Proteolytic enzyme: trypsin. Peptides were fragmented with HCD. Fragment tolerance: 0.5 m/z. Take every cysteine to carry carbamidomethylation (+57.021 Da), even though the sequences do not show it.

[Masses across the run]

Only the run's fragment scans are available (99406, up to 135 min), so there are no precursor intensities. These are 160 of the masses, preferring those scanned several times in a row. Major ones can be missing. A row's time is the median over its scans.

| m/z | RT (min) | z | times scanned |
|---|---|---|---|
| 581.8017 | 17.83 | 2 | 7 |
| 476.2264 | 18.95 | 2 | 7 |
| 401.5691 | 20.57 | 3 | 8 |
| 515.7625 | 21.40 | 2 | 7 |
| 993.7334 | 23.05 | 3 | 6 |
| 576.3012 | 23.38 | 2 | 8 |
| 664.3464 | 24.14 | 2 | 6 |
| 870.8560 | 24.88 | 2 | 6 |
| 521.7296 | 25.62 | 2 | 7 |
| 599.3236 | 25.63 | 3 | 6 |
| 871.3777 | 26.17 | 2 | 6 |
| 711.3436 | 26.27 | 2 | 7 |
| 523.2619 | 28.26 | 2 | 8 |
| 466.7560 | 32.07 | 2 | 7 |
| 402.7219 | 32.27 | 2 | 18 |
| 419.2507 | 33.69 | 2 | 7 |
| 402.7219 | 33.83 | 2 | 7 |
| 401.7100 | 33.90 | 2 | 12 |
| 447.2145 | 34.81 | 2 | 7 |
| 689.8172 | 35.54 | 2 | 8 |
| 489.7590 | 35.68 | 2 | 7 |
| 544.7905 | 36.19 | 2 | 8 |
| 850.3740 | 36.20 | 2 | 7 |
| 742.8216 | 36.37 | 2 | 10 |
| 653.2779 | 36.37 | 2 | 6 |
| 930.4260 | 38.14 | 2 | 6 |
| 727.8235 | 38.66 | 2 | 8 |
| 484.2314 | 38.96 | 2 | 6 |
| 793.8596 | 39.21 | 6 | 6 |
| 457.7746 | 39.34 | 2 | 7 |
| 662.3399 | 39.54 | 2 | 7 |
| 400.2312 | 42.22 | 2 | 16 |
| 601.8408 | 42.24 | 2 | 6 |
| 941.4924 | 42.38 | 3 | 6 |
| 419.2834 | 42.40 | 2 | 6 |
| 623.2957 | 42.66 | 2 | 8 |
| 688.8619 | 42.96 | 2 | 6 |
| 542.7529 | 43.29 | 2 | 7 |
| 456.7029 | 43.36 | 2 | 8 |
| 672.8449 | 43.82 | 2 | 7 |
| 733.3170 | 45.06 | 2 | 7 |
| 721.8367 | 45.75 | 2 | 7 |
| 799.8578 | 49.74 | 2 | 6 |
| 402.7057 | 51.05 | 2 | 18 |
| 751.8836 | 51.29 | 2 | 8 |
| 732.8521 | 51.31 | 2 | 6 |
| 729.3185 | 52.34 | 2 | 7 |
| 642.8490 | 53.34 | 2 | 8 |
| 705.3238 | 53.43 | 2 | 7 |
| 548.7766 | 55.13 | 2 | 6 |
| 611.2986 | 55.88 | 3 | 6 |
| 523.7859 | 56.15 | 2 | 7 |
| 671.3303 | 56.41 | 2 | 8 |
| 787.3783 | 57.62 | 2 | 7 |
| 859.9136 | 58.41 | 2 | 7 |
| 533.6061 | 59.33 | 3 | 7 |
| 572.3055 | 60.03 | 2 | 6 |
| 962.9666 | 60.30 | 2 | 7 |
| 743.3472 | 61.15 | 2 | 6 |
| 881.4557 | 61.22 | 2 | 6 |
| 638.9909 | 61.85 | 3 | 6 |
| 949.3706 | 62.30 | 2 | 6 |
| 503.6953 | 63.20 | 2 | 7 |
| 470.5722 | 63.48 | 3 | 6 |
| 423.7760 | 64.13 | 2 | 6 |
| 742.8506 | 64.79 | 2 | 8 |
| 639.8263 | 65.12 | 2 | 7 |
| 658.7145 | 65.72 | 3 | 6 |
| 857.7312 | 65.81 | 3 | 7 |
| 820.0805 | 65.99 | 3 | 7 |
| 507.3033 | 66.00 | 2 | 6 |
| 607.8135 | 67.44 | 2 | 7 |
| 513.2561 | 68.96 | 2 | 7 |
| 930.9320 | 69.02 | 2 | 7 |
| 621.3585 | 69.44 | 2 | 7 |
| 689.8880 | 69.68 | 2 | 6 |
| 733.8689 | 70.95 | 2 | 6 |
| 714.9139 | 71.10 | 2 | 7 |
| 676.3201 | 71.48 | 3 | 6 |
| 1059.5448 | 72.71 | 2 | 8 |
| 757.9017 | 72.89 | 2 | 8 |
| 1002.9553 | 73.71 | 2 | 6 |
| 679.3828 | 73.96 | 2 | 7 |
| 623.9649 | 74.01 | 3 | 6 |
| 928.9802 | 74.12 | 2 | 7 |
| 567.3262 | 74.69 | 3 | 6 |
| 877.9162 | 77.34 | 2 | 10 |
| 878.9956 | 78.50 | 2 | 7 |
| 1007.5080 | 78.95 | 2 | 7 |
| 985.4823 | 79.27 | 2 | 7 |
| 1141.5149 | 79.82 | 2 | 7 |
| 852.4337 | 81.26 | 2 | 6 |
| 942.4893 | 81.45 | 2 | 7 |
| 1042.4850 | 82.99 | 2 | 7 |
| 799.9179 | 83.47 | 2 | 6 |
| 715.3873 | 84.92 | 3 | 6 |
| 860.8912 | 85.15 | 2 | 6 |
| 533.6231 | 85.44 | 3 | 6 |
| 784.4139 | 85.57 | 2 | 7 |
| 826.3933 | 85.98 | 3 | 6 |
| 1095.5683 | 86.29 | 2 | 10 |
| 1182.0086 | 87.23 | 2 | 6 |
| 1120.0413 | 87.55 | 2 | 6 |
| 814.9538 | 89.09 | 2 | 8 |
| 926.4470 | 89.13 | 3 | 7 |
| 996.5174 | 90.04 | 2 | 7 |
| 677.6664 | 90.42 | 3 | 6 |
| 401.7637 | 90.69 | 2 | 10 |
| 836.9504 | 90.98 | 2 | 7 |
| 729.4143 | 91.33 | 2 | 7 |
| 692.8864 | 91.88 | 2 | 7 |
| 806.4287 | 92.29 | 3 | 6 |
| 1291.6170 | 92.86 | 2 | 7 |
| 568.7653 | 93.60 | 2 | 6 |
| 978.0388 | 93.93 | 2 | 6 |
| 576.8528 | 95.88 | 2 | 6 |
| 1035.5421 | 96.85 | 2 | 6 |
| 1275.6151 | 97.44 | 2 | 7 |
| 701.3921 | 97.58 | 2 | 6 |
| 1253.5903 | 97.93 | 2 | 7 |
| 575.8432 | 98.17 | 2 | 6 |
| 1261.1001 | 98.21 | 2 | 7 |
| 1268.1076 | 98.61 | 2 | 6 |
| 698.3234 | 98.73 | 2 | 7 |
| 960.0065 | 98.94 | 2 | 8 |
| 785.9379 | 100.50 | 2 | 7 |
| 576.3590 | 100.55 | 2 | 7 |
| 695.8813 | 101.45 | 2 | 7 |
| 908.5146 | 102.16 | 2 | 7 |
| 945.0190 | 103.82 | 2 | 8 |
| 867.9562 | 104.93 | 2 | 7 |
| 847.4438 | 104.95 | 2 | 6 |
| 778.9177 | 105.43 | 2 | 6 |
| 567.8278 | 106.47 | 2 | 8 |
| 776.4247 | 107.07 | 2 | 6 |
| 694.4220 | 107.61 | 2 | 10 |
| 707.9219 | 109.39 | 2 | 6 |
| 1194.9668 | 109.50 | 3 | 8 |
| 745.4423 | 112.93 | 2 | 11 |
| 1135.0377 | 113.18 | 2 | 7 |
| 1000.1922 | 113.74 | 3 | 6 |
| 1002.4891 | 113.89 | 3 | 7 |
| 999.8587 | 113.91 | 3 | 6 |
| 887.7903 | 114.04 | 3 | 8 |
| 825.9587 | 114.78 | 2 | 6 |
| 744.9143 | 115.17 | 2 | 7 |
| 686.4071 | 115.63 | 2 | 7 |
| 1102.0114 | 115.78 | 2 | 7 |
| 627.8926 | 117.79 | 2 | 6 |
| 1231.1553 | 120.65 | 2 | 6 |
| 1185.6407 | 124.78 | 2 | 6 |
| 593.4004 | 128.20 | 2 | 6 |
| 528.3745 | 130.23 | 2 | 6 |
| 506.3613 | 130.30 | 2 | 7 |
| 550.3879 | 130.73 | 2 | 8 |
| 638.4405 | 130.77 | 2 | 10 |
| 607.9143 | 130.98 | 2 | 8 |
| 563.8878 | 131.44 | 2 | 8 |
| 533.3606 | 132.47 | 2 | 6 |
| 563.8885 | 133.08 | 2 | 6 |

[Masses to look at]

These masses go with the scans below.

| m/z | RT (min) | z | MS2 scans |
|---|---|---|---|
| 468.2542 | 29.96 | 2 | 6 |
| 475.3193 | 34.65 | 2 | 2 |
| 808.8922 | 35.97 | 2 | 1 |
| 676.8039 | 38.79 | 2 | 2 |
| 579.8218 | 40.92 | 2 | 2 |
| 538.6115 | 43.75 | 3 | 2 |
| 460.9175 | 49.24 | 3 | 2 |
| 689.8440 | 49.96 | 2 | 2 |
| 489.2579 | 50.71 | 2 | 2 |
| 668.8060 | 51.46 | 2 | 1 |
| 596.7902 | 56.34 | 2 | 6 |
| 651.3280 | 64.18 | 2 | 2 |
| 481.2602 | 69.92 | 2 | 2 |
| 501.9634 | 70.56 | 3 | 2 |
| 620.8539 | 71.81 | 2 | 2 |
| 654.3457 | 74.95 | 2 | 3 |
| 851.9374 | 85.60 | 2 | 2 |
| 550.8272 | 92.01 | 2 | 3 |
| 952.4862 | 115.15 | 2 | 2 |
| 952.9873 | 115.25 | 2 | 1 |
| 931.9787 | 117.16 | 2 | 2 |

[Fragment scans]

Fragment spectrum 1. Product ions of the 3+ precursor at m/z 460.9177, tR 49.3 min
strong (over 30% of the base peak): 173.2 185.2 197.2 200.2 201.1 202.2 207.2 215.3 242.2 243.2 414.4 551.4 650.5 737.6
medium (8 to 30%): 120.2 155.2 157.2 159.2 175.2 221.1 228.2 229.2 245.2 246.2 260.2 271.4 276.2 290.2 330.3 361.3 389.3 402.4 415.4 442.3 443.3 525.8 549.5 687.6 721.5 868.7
Labelled peaks: {"175.2": "y1", "159.2": "y3++", "414.4": "y4", "551.4": "y5", "276.2": "y5++", "650.5": "y6", "721.5": "y7", "361.3": "y7++", "442.3": "b4", "157.2": "y1-H2O", "228.2": "y2-H2O", "229.2": "y2-NH3", "215.3": "a2", "120.2": "imm F", "415.4": "y4 13C"}
Proposed peptide: ELAQAFAVHPAAR
Assignment confidence: almost certain, 99%

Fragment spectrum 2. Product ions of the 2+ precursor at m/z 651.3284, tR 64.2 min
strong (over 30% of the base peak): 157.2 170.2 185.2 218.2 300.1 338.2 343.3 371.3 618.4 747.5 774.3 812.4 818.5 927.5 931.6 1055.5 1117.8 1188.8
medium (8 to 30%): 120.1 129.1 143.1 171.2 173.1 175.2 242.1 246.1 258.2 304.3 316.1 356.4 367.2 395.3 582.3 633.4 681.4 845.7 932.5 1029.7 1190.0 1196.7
Labelled peaks: {"175.2": "y1", "304.3": "y2", "618.4": "y4", "747.5": "y5", "818.5": "y6", "931.6": "y7", "1117.8": "y9", "1188.8": "y10", "185.2": "b2", "242.1": "b3", "371.3": "b4", "157.2": "a2", "343.3": "a4", "932.5": "y7 13C"}
Proposed peptide: LAGELAEWQER
Assignment confidence: almost certain, 99%

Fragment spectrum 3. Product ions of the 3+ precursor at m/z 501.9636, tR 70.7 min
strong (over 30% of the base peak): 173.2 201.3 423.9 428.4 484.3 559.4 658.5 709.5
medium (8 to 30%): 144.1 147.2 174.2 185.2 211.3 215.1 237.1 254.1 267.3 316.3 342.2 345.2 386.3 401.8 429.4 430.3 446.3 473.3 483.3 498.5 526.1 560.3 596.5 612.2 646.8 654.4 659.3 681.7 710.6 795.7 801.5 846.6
Labelled peaks: {"446.3": "y4", "559.4": "y5", "658.5": "y6", "795.7": "y7", "386.3": "b3", "483.3": "b4", "709.5": "b6", "846.6": "b7", "423.9": "b7++", "473.3": "b8++", "316.3": "y3-NH3 or b8+++", "560.3": "y5 13C", "659.3": "y6 13C", "710.6": "b6 13C"}
Proposed peptide: NRDPLLHVIITGR
Assignment confidence: almost certain, 99%

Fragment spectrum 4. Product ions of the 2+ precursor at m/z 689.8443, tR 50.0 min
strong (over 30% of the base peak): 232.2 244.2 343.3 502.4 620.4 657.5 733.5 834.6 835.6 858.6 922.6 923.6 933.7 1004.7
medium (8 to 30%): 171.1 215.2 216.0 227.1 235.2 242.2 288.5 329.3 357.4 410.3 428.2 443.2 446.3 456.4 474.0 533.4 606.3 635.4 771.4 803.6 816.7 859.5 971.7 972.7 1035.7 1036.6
Labelled peaks: {"232.2": "y2", "533.4": "y5", "620.4": "y6", "733.5": "y7", "834.6": "y8", "933.7": "y9", "1004.7": "y10", "215.2": "y2-NH3", "329.3": "y3-H2O", "357.4": "b4-H2O", "428.2": "b5-H2O", "446.3": "b5 or y4", "835.6": "y8 13C"}
Proposed peptide: GTSEAVTLSSVDGR
Assignment confidence: almost certain, 99%

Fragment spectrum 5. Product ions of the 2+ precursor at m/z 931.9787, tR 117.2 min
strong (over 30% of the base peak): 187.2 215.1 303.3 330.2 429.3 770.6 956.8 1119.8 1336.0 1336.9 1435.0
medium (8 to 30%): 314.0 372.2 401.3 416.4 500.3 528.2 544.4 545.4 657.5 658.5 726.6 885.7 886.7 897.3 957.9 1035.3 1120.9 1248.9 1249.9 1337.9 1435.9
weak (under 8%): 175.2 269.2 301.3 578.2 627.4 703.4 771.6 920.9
Labelled peaks: {"175.2": "y1", "303.3": "y3", "416.4": "y4", "544.4": "y5", "657.5": "y6", "770.6": "y7", "885.7": "y8", "956.8": "y9", "1119.8": "y10", "1248.9": "y11", "1336.0": "y12", "1435.0": "y13", "215.1": "b2", "330.2": "b3", "429.3": "b4", "528.2": "b5", "726.6": "b7-H2O", "187.2": "a2", "401.3": "a4", "500.3": "a5", "545.4": "y5 13C", "658.5": "y6 13C", "771.6": "y7 13C", "886.7": "y8 13C", "957.9": "y9 13C", "1120.9": "y10 13C", "1249.9": "y11 13C", "1336.9": "y12 13C", "1435.9": "y13 13C"}
Proposed peptide: DVDVVSEYADILQIGAR
Assignment confidence: almost certain, 99%

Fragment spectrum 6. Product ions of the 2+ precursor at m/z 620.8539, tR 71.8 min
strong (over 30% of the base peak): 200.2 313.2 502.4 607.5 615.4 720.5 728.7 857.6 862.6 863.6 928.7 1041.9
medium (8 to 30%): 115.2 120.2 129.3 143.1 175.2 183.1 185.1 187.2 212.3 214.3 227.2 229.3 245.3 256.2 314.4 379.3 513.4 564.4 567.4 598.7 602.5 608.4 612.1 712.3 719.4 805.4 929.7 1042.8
Labelled peaks: {"175.2": "y1", "502.4": "y5", "615.4": "y6", "728.7": "y7", "857.6": "y8", "928.7": "y9", "1041.9": "y10", "200.2": "b2", "313.2": "b3", "513.4": "b5", "183.1": "b2-NH3", "612.1": "parent-H2O++", "929.7": "y9 13C", "1042.8": "y10 13C"}
Proposed peptide: AQIAELLGAAQR
Assignment confidence: almost certain, 99%

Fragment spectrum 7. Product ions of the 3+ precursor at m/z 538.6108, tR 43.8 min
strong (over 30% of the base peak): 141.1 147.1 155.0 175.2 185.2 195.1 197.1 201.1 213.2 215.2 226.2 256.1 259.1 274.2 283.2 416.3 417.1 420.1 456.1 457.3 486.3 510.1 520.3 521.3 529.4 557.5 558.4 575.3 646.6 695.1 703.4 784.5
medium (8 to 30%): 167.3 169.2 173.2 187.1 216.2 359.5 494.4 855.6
Labelled peaks: {"175.2": "y1", "274.2": "y2", "784.5": "y6", "855.6": "y7", "646.6": "y11++", "695.1": "y12++", "155.0": "b2", "226.2": "b3", "256.1": "y2-H2O"}
Proposed peptide: PGAPPPNQAPHFEVR
Assignment confidence: almost certain, 99%

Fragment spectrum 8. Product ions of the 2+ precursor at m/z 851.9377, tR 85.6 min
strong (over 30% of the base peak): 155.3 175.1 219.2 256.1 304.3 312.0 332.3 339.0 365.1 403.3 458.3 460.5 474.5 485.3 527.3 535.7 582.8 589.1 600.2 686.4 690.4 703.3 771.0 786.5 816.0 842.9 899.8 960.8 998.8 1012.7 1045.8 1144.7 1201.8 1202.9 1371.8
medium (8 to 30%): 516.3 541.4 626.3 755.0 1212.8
Labelled peaks: {"703.3": "y6", "1144.7": "y10", "1201.8": "y11", "1371.8": "y13", "219.2": "b2", "332.3": "b3", "403.3": "b4", "541.4": "b6-H2O", "304.3": "a3", "686.4": "y13++ or y6-NH3", "842.9": "parent-H2O++", "1202.9": "y11 13C"}
Proposed peptide: M[Oxidation]ALAVGVNDLDELAQK
Assignment confidence: almost certain, 99%

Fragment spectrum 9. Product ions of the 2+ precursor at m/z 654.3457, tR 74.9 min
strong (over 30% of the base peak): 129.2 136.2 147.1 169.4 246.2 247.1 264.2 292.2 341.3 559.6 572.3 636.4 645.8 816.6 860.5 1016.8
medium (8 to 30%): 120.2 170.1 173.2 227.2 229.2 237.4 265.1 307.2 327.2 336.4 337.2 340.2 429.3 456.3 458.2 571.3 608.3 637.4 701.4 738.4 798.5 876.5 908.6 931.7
Labelled peaks: {"147.1": "y1", "246.2": "y2", "572.3": "y6", "701.4": "y7", "816.6": "y8", "1016.8": "y10", "292.2": "b2", "129.2": "y1-H2O", "229.2": "y2-NH3", "341.3": "y3-H2O", "798.5": "y8-H2O", "456.3": "y9-H2O++", "860.5": "b8-H2O", "264.2": "a2", "136.2": "imm Y"}
Proposed peptide: QYSIDEAAALVK
Assignment confidence: almost certain, 98%

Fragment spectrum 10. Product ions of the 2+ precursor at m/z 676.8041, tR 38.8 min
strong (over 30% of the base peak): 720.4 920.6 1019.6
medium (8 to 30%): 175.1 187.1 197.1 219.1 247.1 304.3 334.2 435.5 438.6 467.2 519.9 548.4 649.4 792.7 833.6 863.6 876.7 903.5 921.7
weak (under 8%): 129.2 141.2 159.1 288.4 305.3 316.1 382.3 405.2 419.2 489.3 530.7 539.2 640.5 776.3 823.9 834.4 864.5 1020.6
Labelled peaks: {"175.1": "y1", "304.3": "y2", "419.2": "y3", "548.4": "y4", "649.4": "y5", "720.4": "y6", "833.6": "y7", "920.6": "y8", "1019.6": "y9", "187.1": "b2", "334.2": "b3", "903.5": "y8-NH3", "316.1": "b3-H2O", "159.1": "a2", "405.2": "a4", "834.4": "y7 13C", "921.7": "y8 13C", "1020.6": "y9 13C"}
Proposed peptide: GEM[Oxidation]VSLATEDER
Assignment confidence: almost certain, 99%

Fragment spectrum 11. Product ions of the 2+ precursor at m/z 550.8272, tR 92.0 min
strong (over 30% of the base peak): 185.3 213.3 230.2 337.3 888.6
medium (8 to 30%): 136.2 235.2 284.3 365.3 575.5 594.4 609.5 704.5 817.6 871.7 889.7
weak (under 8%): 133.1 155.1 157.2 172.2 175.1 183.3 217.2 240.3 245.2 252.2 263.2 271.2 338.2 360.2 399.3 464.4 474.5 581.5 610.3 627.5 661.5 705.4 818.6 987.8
Labelled peaks: {"175.1": "y1", "474.5": "y3", "575.5": "y4", "704.5": "y5", "817.6": "y6", "888.6": "y7", "987.8": "y8", "213.3": "b2", "284.3": "b3", "627.5": "b6", "157.2": "y1-H2O", "271.2": "y2-NH3", "871.7": "y7-NH3", "609.5": "b6-H2O", "185.3": "a2", "610.3": "b6-H2O 13C", "705.4": "y5 13C", "818.6": "y6 13C", "889.7": "y7 13C"}
Proposed peptide: LVALETWLR
Assignment confidence: almost certain, 99%

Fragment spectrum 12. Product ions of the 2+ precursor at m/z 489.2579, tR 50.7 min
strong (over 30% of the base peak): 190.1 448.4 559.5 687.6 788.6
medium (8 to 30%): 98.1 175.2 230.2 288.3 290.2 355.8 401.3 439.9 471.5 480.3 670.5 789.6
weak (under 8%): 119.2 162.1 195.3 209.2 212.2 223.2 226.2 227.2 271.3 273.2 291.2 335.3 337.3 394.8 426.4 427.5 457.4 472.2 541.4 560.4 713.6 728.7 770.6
Labelled peaks: {"175.2": "y1", "288.3": "y2", "559.5": "y5", "687.6": "y6", "788.6": "y7", "394.8": "y7++", "190.1": "b1", "291.2": "b2", "541.4": "y5-H2O", "670.5": "y6-NH3", "770.6": "y7-H2O", "273.2": "b2-H2O", "162.1": "a1", "401.3": "y3 or b3-H2O", "480.3": "parent-H2O++", "560.4": "y5 13C", "789.6": "y7 13C"}
Proposed peptide: [Acetyl]-M[Oxidation]TQASLIR
Assignment confidence: almost certain, 99%

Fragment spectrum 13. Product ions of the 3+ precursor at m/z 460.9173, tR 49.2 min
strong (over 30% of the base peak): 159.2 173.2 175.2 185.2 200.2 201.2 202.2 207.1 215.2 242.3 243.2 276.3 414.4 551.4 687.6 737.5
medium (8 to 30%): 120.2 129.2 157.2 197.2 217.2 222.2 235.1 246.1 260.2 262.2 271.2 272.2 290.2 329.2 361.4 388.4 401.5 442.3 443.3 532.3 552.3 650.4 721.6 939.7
The same precursor as scan 1 and at about the same time. Recurring here: scan 1's y1, y3++, y4, y5, y5++, y6, y7 and y7++.
Labelled peaks: {"175.2": "y1", "246.1": "y2", "159.2": "y3++", "414.4": "y4", "551.4": "y5", "276.3": "y5++", "650.4": "y6", "721.6": "y7", "361.4": "y7++", "939.7": "y9", "442.3": "b4", "157.2": "y1-H2O", "215.2": "a2", "120.2": "imm F", "552.3": "y5 13C"}
Proposed peptide: ELAQAFAVHPAAR
Assignment confidence: almost certain, 99%

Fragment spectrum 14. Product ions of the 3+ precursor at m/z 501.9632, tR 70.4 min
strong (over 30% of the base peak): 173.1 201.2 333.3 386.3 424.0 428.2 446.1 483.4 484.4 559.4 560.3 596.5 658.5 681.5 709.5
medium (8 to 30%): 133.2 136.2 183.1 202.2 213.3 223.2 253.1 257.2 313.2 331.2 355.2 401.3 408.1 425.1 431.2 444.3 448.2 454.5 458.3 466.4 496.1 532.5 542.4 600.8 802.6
The same precursor as scan 3 and at about the same time. Recurring here: that scan's b3, b4, b6, b7++, y5 and y6.
Labelled peaks: {"333.3": "y3", "559.4": "y5", "658.5": "y6", "136.2": "b2++", "386.3": "b3", "483.4": "b4", "596.5": "b5", "709.5": "b6", "355.2": "b6++", "424.0": "b7++", "444.3": "b12+++", "542.4": "y5-NH3", "466.4": "b4-NH3", "496.1": "parent-H2O+++", "560.3": "y5 13C"}
Proposed peptide: NRDPLLHVIITGR
Assignment confidence: almost certain, 99%

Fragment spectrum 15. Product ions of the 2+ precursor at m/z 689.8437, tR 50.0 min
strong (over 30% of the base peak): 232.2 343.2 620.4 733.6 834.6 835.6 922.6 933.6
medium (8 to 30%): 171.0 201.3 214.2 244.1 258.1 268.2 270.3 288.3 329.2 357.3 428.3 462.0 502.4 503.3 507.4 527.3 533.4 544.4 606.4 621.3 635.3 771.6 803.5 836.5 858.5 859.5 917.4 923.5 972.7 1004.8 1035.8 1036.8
Same precursor as scan 4 and at about the same time. The peaks in common include that scan's y2, y5, y6, y7, y8, y9 and y10.
Labelled peaks: {"232.2": "y2", "533.4": "y5", "620.4": "y6", "733.6": "y7", "834.6": "y8", "933.6": "y9", "1004.8": "y10", "214.2": "y2-H2O", "329.2": "y3-H2O", "357.3": "b4-H2O", "428.3": "b5-H2O", "621.3": "y6 13C", "835.6": "y8 13C"}
Proposed peptide: GTSEAVTLSSVDGR
Assignment confidence: almost certain, 99%

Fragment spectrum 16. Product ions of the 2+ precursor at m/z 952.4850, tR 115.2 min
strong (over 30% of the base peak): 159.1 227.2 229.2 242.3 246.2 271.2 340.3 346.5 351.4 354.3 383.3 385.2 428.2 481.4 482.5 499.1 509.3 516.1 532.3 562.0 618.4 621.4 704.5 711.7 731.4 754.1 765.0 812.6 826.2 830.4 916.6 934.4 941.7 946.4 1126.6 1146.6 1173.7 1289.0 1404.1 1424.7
Labelled peaks: {"246.2": "y2", "618.4": "y6", "731.4": "y7", "1289.0": "y12", "826.2": "b7", "1173.7": "b10"}
Proposed peptide: EELEDPLALYLIGSDAR
Assignment confidence: about even, 55%

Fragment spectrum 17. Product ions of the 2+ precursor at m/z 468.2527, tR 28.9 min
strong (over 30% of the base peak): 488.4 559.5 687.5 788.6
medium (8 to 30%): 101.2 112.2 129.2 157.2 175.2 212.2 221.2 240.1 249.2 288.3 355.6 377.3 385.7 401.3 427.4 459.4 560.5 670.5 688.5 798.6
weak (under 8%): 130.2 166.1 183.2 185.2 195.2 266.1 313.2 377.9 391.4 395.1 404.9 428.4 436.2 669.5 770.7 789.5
Compared with scan 12, the neutral mass is about 42.01 Da lighter. The peaks in common include scan 12's y1, y2, y5, y6 and y7. Shifted by that mass: scan 12's b2 to 249.2.
Labelled peaks: {"175.2": "y1", "288.3": "y2", "401.3": "y3", "488.4": "y4", "559.5": "y5", "687.5": "y6", "788.6": "y7", "249.2": "b2", "377.3": "b3", "157.2": "y1-H2O", "669.5": "y6-H2O", "670.5": "y6-NH3", "221.2": "a2", "459.4": "parent-H2O++", "560.5": "y5 13C", "688.5": "y6 13C", "789.5": "y7 13C"}
Proposed peptide: M[Oxidation]TQASLIR
Assignment confidence: almost certain, 99%

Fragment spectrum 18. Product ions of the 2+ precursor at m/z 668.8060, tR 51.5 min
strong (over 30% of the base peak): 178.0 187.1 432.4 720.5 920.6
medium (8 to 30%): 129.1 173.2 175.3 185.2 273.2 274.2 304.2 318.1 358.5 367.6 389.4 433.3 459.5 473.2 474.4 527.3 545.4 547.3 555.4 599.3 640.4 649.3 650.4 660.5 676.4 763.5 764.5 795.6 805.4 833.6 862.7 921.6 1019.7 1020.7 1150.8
Compared with scan 10, this peptide measures about 16.00 Da lighter. Recurring here: scan 10's b2, y1, y2, y5, y6, y7, y8 and y9. Moved by the same mass: that scan's b3 to 318.1.
Labelled peaks: {"175.3": "y1", "304.2": "y2", "649.3": "y5", "720.5": "y6", "833.6": "y7", "920.6": "y8", "1019.7": "y9", "1150.8": "y10", "640.4": "y11++", "187.1": "b2", "318.1": "b3", "599.3": "b6-H2O", "389.4": "a4", "921.6": "y8 13C", "1020.7": "y9 13C"}
Proposed peptide: GEMVSLATEDER
Assignment confidence: almost certain, 99%

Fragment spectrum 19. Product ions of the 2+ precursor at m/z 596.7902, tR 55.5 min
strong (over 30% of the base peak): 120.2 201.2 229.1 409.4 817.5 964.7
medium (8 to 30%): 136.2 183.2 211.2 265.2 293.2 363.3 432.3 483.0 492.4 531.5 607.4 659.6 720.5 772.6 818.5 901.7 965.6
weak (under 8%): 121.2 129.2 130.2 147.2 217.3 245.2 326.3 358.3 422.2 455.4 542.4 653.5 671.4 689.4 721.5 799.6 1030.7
Labelled peaks: {"147.2": "y1", "363.3": "y3", "492.4": "y4", "607.4": "y5", "720.5": "y6", "817.5": "y7", "409.4": "y7++", "964.7": "y8", "483.0": "y8++", "229.1": "b2", "129.2": "y1-H2O", "799.6": "y7-H2O", "211.2": "b2-H2O", "358.3": "b3-H2O", "455.4": "b4-H2O", "201.2": "a2", "120.2": "imm F", "721.5": "y6 13C", "818.5": "y7 13C", "965.6": "y8 13C"}
Proposed peptide: EVFPIDESEK
Assignment confidence: almost certain, 99%

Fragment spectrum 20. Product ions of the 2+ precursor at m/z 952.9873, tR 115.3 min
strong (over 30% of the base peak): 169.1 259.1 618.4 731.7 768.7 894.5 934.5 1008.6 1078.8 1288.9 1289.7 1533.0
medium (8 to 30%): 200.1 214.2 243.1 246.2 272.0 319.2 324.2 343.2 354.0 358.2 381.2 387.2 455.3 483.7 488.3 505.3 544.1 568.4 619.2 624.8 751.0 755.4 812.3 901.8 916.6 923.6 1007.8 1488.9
Labelled peaks: {"246.2": "y2", "505.3": "y5", "618.4": "y6", "731.7": "y7", "894.5": "y8", "1007.8": "y9", "1078.8": "y10", "1288.9": "y12", "1533.0": "y14", "259.1": "b2", "343.2": "y3-H2O", "488.3": "y5-NH3", "1289.7": "y12 13C"}
Proposed peptide: EELEDPLALYLIGSDAR as its M+1 isotope
Assignment confidence: almost certain, 99%

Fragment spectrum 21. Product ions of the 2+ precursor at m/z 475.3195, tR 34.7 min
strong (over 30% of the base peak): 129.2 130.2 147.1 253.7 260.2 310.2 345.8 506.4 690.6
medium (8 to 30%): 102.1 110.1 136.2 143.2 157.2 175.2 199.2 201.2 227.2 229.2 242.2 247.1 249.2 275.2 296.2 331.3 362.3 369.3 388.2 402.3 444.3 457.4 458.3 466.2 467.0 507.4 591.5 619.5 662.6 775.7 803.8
Labelled peaks: {"147.1": "y1", "260.2": "y2", "331.3": "y3", "444.3": "y4", "369.3": "b3", "506.4": "b4", "253.7": "b4++", "619.5": "b5", "310.2": "b5++", "690.6": "b6", "345.8": "b6++", "402.3": "b7++", "242.2": "y2-H2O", "129.2": "a1", "591.5": "a5", "110.1": "imm H", "507.4": "b4 13C"}
Proposed peptide: RVIHIALK
Assignment confidence: almost certain, 99%

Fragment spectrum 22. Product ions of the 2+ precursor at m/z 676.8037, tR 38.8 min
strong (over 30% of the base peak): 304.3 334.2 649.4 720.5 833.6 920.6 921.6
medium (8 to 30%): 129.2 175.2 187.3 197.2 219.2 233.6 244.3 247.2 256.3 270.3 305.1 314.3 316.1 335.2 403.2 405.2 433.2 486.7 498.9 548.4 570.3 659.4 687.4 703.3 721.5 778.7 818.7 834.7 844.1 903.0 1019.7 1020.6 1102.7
The same precursor as scan 10 and at about the same time. Recurring here: that scan's y1, y2, y4, y5, y6, y7, y8 and y9.
Labelled peaks: {"175.2": "y1", "304.3": "y2", "548.4": "y4", "649.4": "y5", "720.5": "y6", "833.6": "y7", "920.6": "y8", "1019.7": "y9", "187.3": "b2", "334.2": "b3", "433.2": "b4", "316.1": "b3-H2O", "721.5": "y6 13C", "834.7": "y7 13C", "921.6": "y8 13C", "1020.6": "y9 13C"}
Proposed peptide: GEM[Oxidation]VSLATEDER
Assignment confidence: almost certain, 99%

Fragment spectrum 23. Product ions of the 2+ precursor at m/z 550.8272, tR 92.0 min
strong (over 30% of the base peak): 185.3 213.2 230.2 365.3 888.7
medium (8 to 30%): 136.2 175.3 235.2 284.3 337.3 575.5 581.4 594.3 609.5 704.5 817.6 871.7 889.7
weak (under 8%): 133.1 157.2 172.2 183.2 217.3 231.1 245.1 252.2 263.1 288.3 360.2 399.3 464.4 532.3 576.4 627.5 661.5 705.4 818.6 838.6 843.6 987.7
The same precursor as scan 11 and at about the same time. The peaks in common include scan 11's b3, b6, y1, y4, y5, y6, y7 and y8.
Labelled peaks: {"175.3": "y1", "288.3": "y2", "575.5": "y4", "704.5": "y5", "817.6": "y6", "888.7": "y7", "987.7": "y8", "213.2": "b2", "284.3": "b3", "627.5": "b6", "157.2": "y1-H2O", "871.7": "y7-NH3", "609.5": "b6-H2O", "185.3": "a2", "576.4": "y4 13C", "705.4": "y5 13C", "818.6": "y6 13C", "889.7": "y7 13C"}
Proposed peptide: LVALETWLR
Assignment confidence: almost certain, 99%

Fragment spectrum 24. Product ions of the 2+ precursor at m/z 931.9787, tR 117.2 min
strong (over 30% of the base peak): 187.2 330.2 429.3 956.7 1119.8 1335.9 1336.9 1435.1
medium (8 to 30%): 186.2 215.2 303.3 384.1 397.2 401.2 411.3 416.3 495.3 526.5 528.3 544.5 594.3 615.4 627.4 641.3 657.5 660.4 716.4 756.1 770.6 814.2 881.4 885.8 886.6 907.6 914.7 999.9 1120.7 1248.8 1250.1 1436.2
The same precursor as scan 5 and at about the same time. Recurring here: that scan's y6, y7, y8, y9, y10, y11, y12 and y13.
Labelled peaks: {"303.3": "y3", "416.3": "y4", "544.5": "y5", "657.5": "y6", "770.6": "y7", "885.8": "y8", "956.7": "y9", "1119.8": "y10", "1248.8": "y11", "1335.9": "y12", "1435.1": "y13", "215.2": "b2", "330.2": "b3", "429.3": "b4", "528.3": "b5", "615.4": "b6", "907.6": "b8", "526.5": "y5-H2O", "411.3": "b4-H2O", "187.2": "a2", "716.4": "a7", "1120.7": "y10 13C", "1336.9": "y12 13C", "1436.2": "y13 13C"}
Proposed peptide: DVDVVSEYADILQIGAR
Assignment confidence: almost certain, 99%

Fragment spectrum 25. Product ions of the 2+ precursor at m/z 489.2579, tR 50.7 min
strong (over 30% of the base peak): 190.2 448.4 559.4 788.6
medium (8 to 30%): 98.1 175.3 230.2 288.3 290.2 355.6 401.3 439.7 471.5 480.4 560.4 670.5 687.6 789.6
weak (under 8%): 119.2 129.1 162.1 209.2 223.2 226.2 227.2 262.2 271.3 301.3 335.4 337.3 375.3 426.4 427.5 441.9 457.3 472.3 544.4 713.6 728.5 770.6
The same precursor as scan 12 and at about the same time. Shared peaks include that scan's b1, y1, y2, y5, y6 and y7.
Labelled peaks: {"175.3": "y1", "288.3": "y2", "559.4": "y5", "687.6": "y6", "788.6": "y7", "190.2": "b1", "670.5": "y6-NH3", "770.6": "y7-H2O", "162.1": "a1", "401.3": "y3 or b3-H2O", "480.4": "parent-H2O++", "560.4": "y5 13C", "789.6": "y7 13C"}
Proposed peptide: [Acetyl]-M[Oxidation]TQASLIR
Assignment confidence: almost certain, 99%

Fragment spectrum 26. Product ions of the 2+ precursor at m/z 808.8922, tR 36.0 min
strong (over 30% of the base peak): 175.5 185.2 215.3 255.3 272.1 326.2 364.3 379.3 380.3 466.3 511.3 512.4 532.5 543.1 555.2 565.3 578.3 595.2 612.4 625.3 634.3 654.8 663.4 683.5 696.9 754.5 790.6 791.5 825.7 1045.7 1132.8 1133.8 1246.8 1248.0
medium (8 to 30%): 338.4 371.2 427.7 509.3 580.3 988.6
Labelled peaks: {"175.5": "y1", "511.3": "y5", "612.4": "y6", "683.5": "y7", "754.5": "y8", "825.7": "y9", "1045.7": "y11", "1132.8": "y12", "1246.8": "y13", "371.2": "b5", "988.6": "y10 or b12-NH3", "1133.8": "y12 13C", "1248.0": "y13 13C"}
Proposed peptide: GAGNANSGYAAATPAAPR
Assignment confidence: almost certain, 99%

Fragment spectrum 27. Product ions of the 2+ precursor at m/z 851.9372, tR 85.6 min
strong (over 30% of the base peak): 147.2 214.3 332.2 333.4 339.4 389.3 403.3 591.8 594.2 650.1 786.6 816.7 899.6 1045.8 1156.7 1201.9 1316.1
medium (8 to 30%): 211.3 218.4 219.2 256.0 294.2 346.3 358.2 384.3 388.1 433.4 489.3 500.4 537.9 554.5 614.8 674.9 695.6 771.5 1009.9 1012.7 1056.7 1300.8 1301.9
The same precursor as scan 8 and at about the same time. Recurring here: scan 8's b2, b3, b4 and y11.
Labelled peaks: {"147.2": "y1", "346.3": "y3", "816.7": "y7", "1045.8": "y9", "1201.9": "y11", "1300.8": "y12", "219.2": "b2", "332.2": "b3", "403.3": "b4", "1301.9": "y12 13C"}
Proposed peptide: M[Oxidation]ALAVGVNDLDELAQK
Assignment confidence: almost certain, 99%

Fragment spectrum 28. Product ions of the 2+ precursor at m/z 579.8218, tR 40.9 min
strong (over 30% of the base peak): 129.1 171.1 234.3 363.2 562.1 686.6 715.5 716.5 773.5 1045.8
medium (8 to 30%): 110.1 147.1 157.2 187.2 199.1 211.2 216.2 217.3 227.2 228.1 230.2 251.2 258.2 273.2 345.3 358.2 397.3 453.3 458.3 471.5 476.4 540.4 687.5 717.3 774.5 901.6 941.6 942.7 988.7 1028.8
Labelled peaks: {"147.1": "y1", "234.3": "y2", "363.2": "y3", "476.4": "y4", "686.6": "y6", "773.5": "y7", "901.6": "y8", "988.7": "y9", "1045.8": "y10", "171.1": "b2", "258.2": "b3", "129.1": "y1-H2O", "216.2": "y2-H2O", "345.3": "y3-H2O", "458.3": "y4-H2O", "230.2": "a3", "358.2": "a4", "687.5": "y6 13C", "774.5": "y7 13C"}
Proposed peptide: LGSQSPLIESK
Assignment confidence: almost certain, 99%

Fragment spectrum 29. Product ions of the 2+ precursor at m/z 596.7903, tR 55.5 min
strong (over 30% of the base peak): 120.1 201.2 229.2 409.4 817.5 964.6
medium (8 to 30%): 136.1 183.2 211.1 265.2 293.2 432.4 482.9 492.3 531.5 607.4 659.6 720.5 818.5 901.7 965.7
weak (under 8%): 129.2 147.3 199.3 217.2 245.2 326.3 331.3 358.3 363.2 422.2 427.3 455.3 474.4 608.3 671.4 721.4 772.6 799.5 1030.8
The same precursor as scan 19 and at about the same time. The peaks in common include that scan's y3, y4, y5, y6, y7, y7++, y8 and y8++.
Labelled peaks: {"147.3": "y1", "363.2": "y3", "492.3": "y4", "607.4": "y5", "720.5": "y6", "817.5": "y7", "409.4": "y7++", "964.6": "y8", "482.9": "y8++", "229.2": "b2", "129.2": "y1-H2O", "799.5": "y7-H2O", "211.1": "b2-H2O", "358.3": "b3-H2O", "455.3": "b4-H2O", "201.2": "a2", "120.1": "imm F", "608.3": "y5 13C", "721.4": "y6 13C", "818.5": "y7 13C", "965.7": "y8 13C"}
Proposed peptide: EVFPIDESEK
Assignment confidence: almost certain, 99%

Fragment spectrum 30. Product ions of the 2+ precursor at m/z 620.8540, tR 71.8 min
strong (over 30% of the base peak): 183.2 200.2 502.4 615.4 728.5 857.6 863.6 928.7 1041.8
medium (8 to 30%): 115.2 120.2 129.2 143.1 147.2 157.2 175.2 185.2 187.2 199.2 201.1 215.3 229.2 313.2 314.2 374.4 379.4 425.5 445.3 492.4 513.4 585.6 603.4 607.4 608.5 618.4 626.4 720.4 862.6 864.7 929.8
Same precursor as scan 6 and at about the same time. Shared peaks include scan 6's b5, y1, y5, y6, y7, y8, y9 and y10.
Labelled peaks: {"175.2": "y1", "374.4": "y3", "445.3": "y4", "502.4": "y5", "615.4": "y6", "728.5": "y7", "857.6": "y8", "928.7": "y9", "1041.8": "y10", "585.6": "y11++", "200.2": "b2", "313.2": "b3", "513.4": "b5", "626.4": "b6", "157.2": "y1-H2O", "183.2": "b2-NH3", "608.5": "b6-H2O", "929.8": "y9 13C"}
Proposed peptide: AQIAELLGAAQR
Assignment confidence: almost certain, 99%

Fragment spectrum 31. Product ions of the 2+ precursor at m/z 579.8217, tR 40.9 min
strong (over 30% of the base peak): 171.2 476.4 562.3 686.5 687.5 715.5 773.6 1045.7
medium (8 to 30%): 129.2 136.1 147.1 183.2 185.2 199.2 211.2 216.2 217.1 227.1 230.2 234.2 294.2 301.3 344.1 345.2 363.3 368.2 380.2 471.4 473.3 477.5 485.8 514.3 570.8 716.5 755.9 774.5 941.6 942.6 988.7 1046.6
The same precursor as scan 28 and at about the same time. Recurring here: that scan's y1, y2, y3, y4, y6, y7, y9 and y10.
Labelled peaks: {"147.1": "y1", "234.2": "y2", "363.3": "y3", "476.4": "y4", "686.5": "y6", "344.1": "y6++", "773.6": "y7", "988.7": "y9", "1045.7": "y10", "171.2": "b2", "473.3": "b5", "129.2": "y1-H2O", "216.2": "y2-H2O", "230.2": "a3", "570.8": "parent-H2O++", "477.5": "y4 13C", "687.5": "y6 13C", "774.5": "y7 13C", "1046.6": "y10 13C"}
Proposed peptide: LGSQSPLIESK
Assignment confidence: almost certain, 99%

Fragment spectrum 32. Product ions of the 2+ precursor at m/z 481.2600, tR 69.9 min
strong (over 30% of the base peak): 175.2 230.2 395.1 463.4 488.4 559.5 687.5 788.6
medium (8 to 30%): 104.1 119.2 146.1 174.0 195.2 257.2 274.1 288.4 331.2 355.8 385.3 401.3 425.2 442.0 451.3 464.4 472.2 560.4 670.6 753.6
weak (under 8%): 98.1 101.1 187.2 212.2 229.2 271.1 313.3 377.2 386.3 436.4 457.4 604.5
Compared with scan 12, the neutral mass is about 16.00 Da lighter. Recurring here: that scan's y1, y2, y5, y6, y7 and y7++. Moved by the same mass: scan 12's b1 to 174.0.
Labelled peaks: {"175.2": "y1", "288.4": "y2", "401.3": "y3", "488.4": "y4", "559.5": "y5", "687.5": "y6", "788.6": "y7", "395.1": "y7++", "174.0": "b1", "670.6": "y6-NH3", "257.2": "b2-H2O", "385.3": "b3-H2O", "457.4": "b4-NH3", "146.1": "a1", "472.2": "parent-H2O++", "104.1": "imm M", "560.4": "y5 13C"}
Proposed peptide: [Acetyl]-MTQASLIR
Assignment confidence: almost certain, 99%

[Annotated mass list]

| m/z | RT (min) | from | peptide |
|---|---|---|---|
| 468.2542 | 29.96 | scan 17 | M[Oxidation]TQASLIR |
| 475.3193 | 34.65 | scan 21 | RVIHIALK |
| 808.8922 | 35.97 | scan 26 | GAGNANSGYAAATPAAPR |
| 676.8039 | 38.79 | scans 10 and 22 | GEM[Oxidation]VSLATEDER |
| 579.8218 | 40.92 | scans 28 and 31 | LGSQSPLIESK |
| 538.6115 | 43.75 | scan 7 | PGAPPPNQAPHFEVR |
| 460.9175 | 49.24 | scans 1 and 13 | ELAQAFAVHPAAR |
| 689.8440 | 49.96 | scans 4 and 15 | GTSEAVTLSSVDGR |
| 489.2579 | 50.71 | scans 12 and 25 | [Acetyl]-M[Oxidation]TQASLIR |
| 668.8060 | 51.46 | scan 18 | GEMVSLATEDER |
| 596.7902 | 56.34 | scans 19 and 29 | EVFPIDESEK |
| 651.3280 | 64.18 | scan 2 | LAGELAEWQER |
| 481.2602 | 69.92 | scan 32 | [Acetyl]-MTQASLIR |
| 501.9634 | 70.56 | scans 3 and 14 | NRDPLLHVIITGR |
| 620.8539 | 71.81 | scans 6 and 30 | AQIAELLGAAQR |
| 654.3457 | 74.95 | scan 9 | QYSIDEAAALVK |
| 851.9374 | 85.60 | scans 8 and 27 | M[Oxidation]ALAVGVNDLDELAQK |
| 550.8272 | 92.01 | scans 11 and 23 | LVALETWLR |
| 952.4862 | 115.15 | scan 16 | EELEDPLALYLIGSDAR (uncertain) |
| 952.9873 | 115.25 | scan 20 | EELEDPLALYLIGSDAR as its M+1 isotope |
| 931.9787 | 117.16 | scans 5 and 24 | DVDVVSEYADILQIGAR |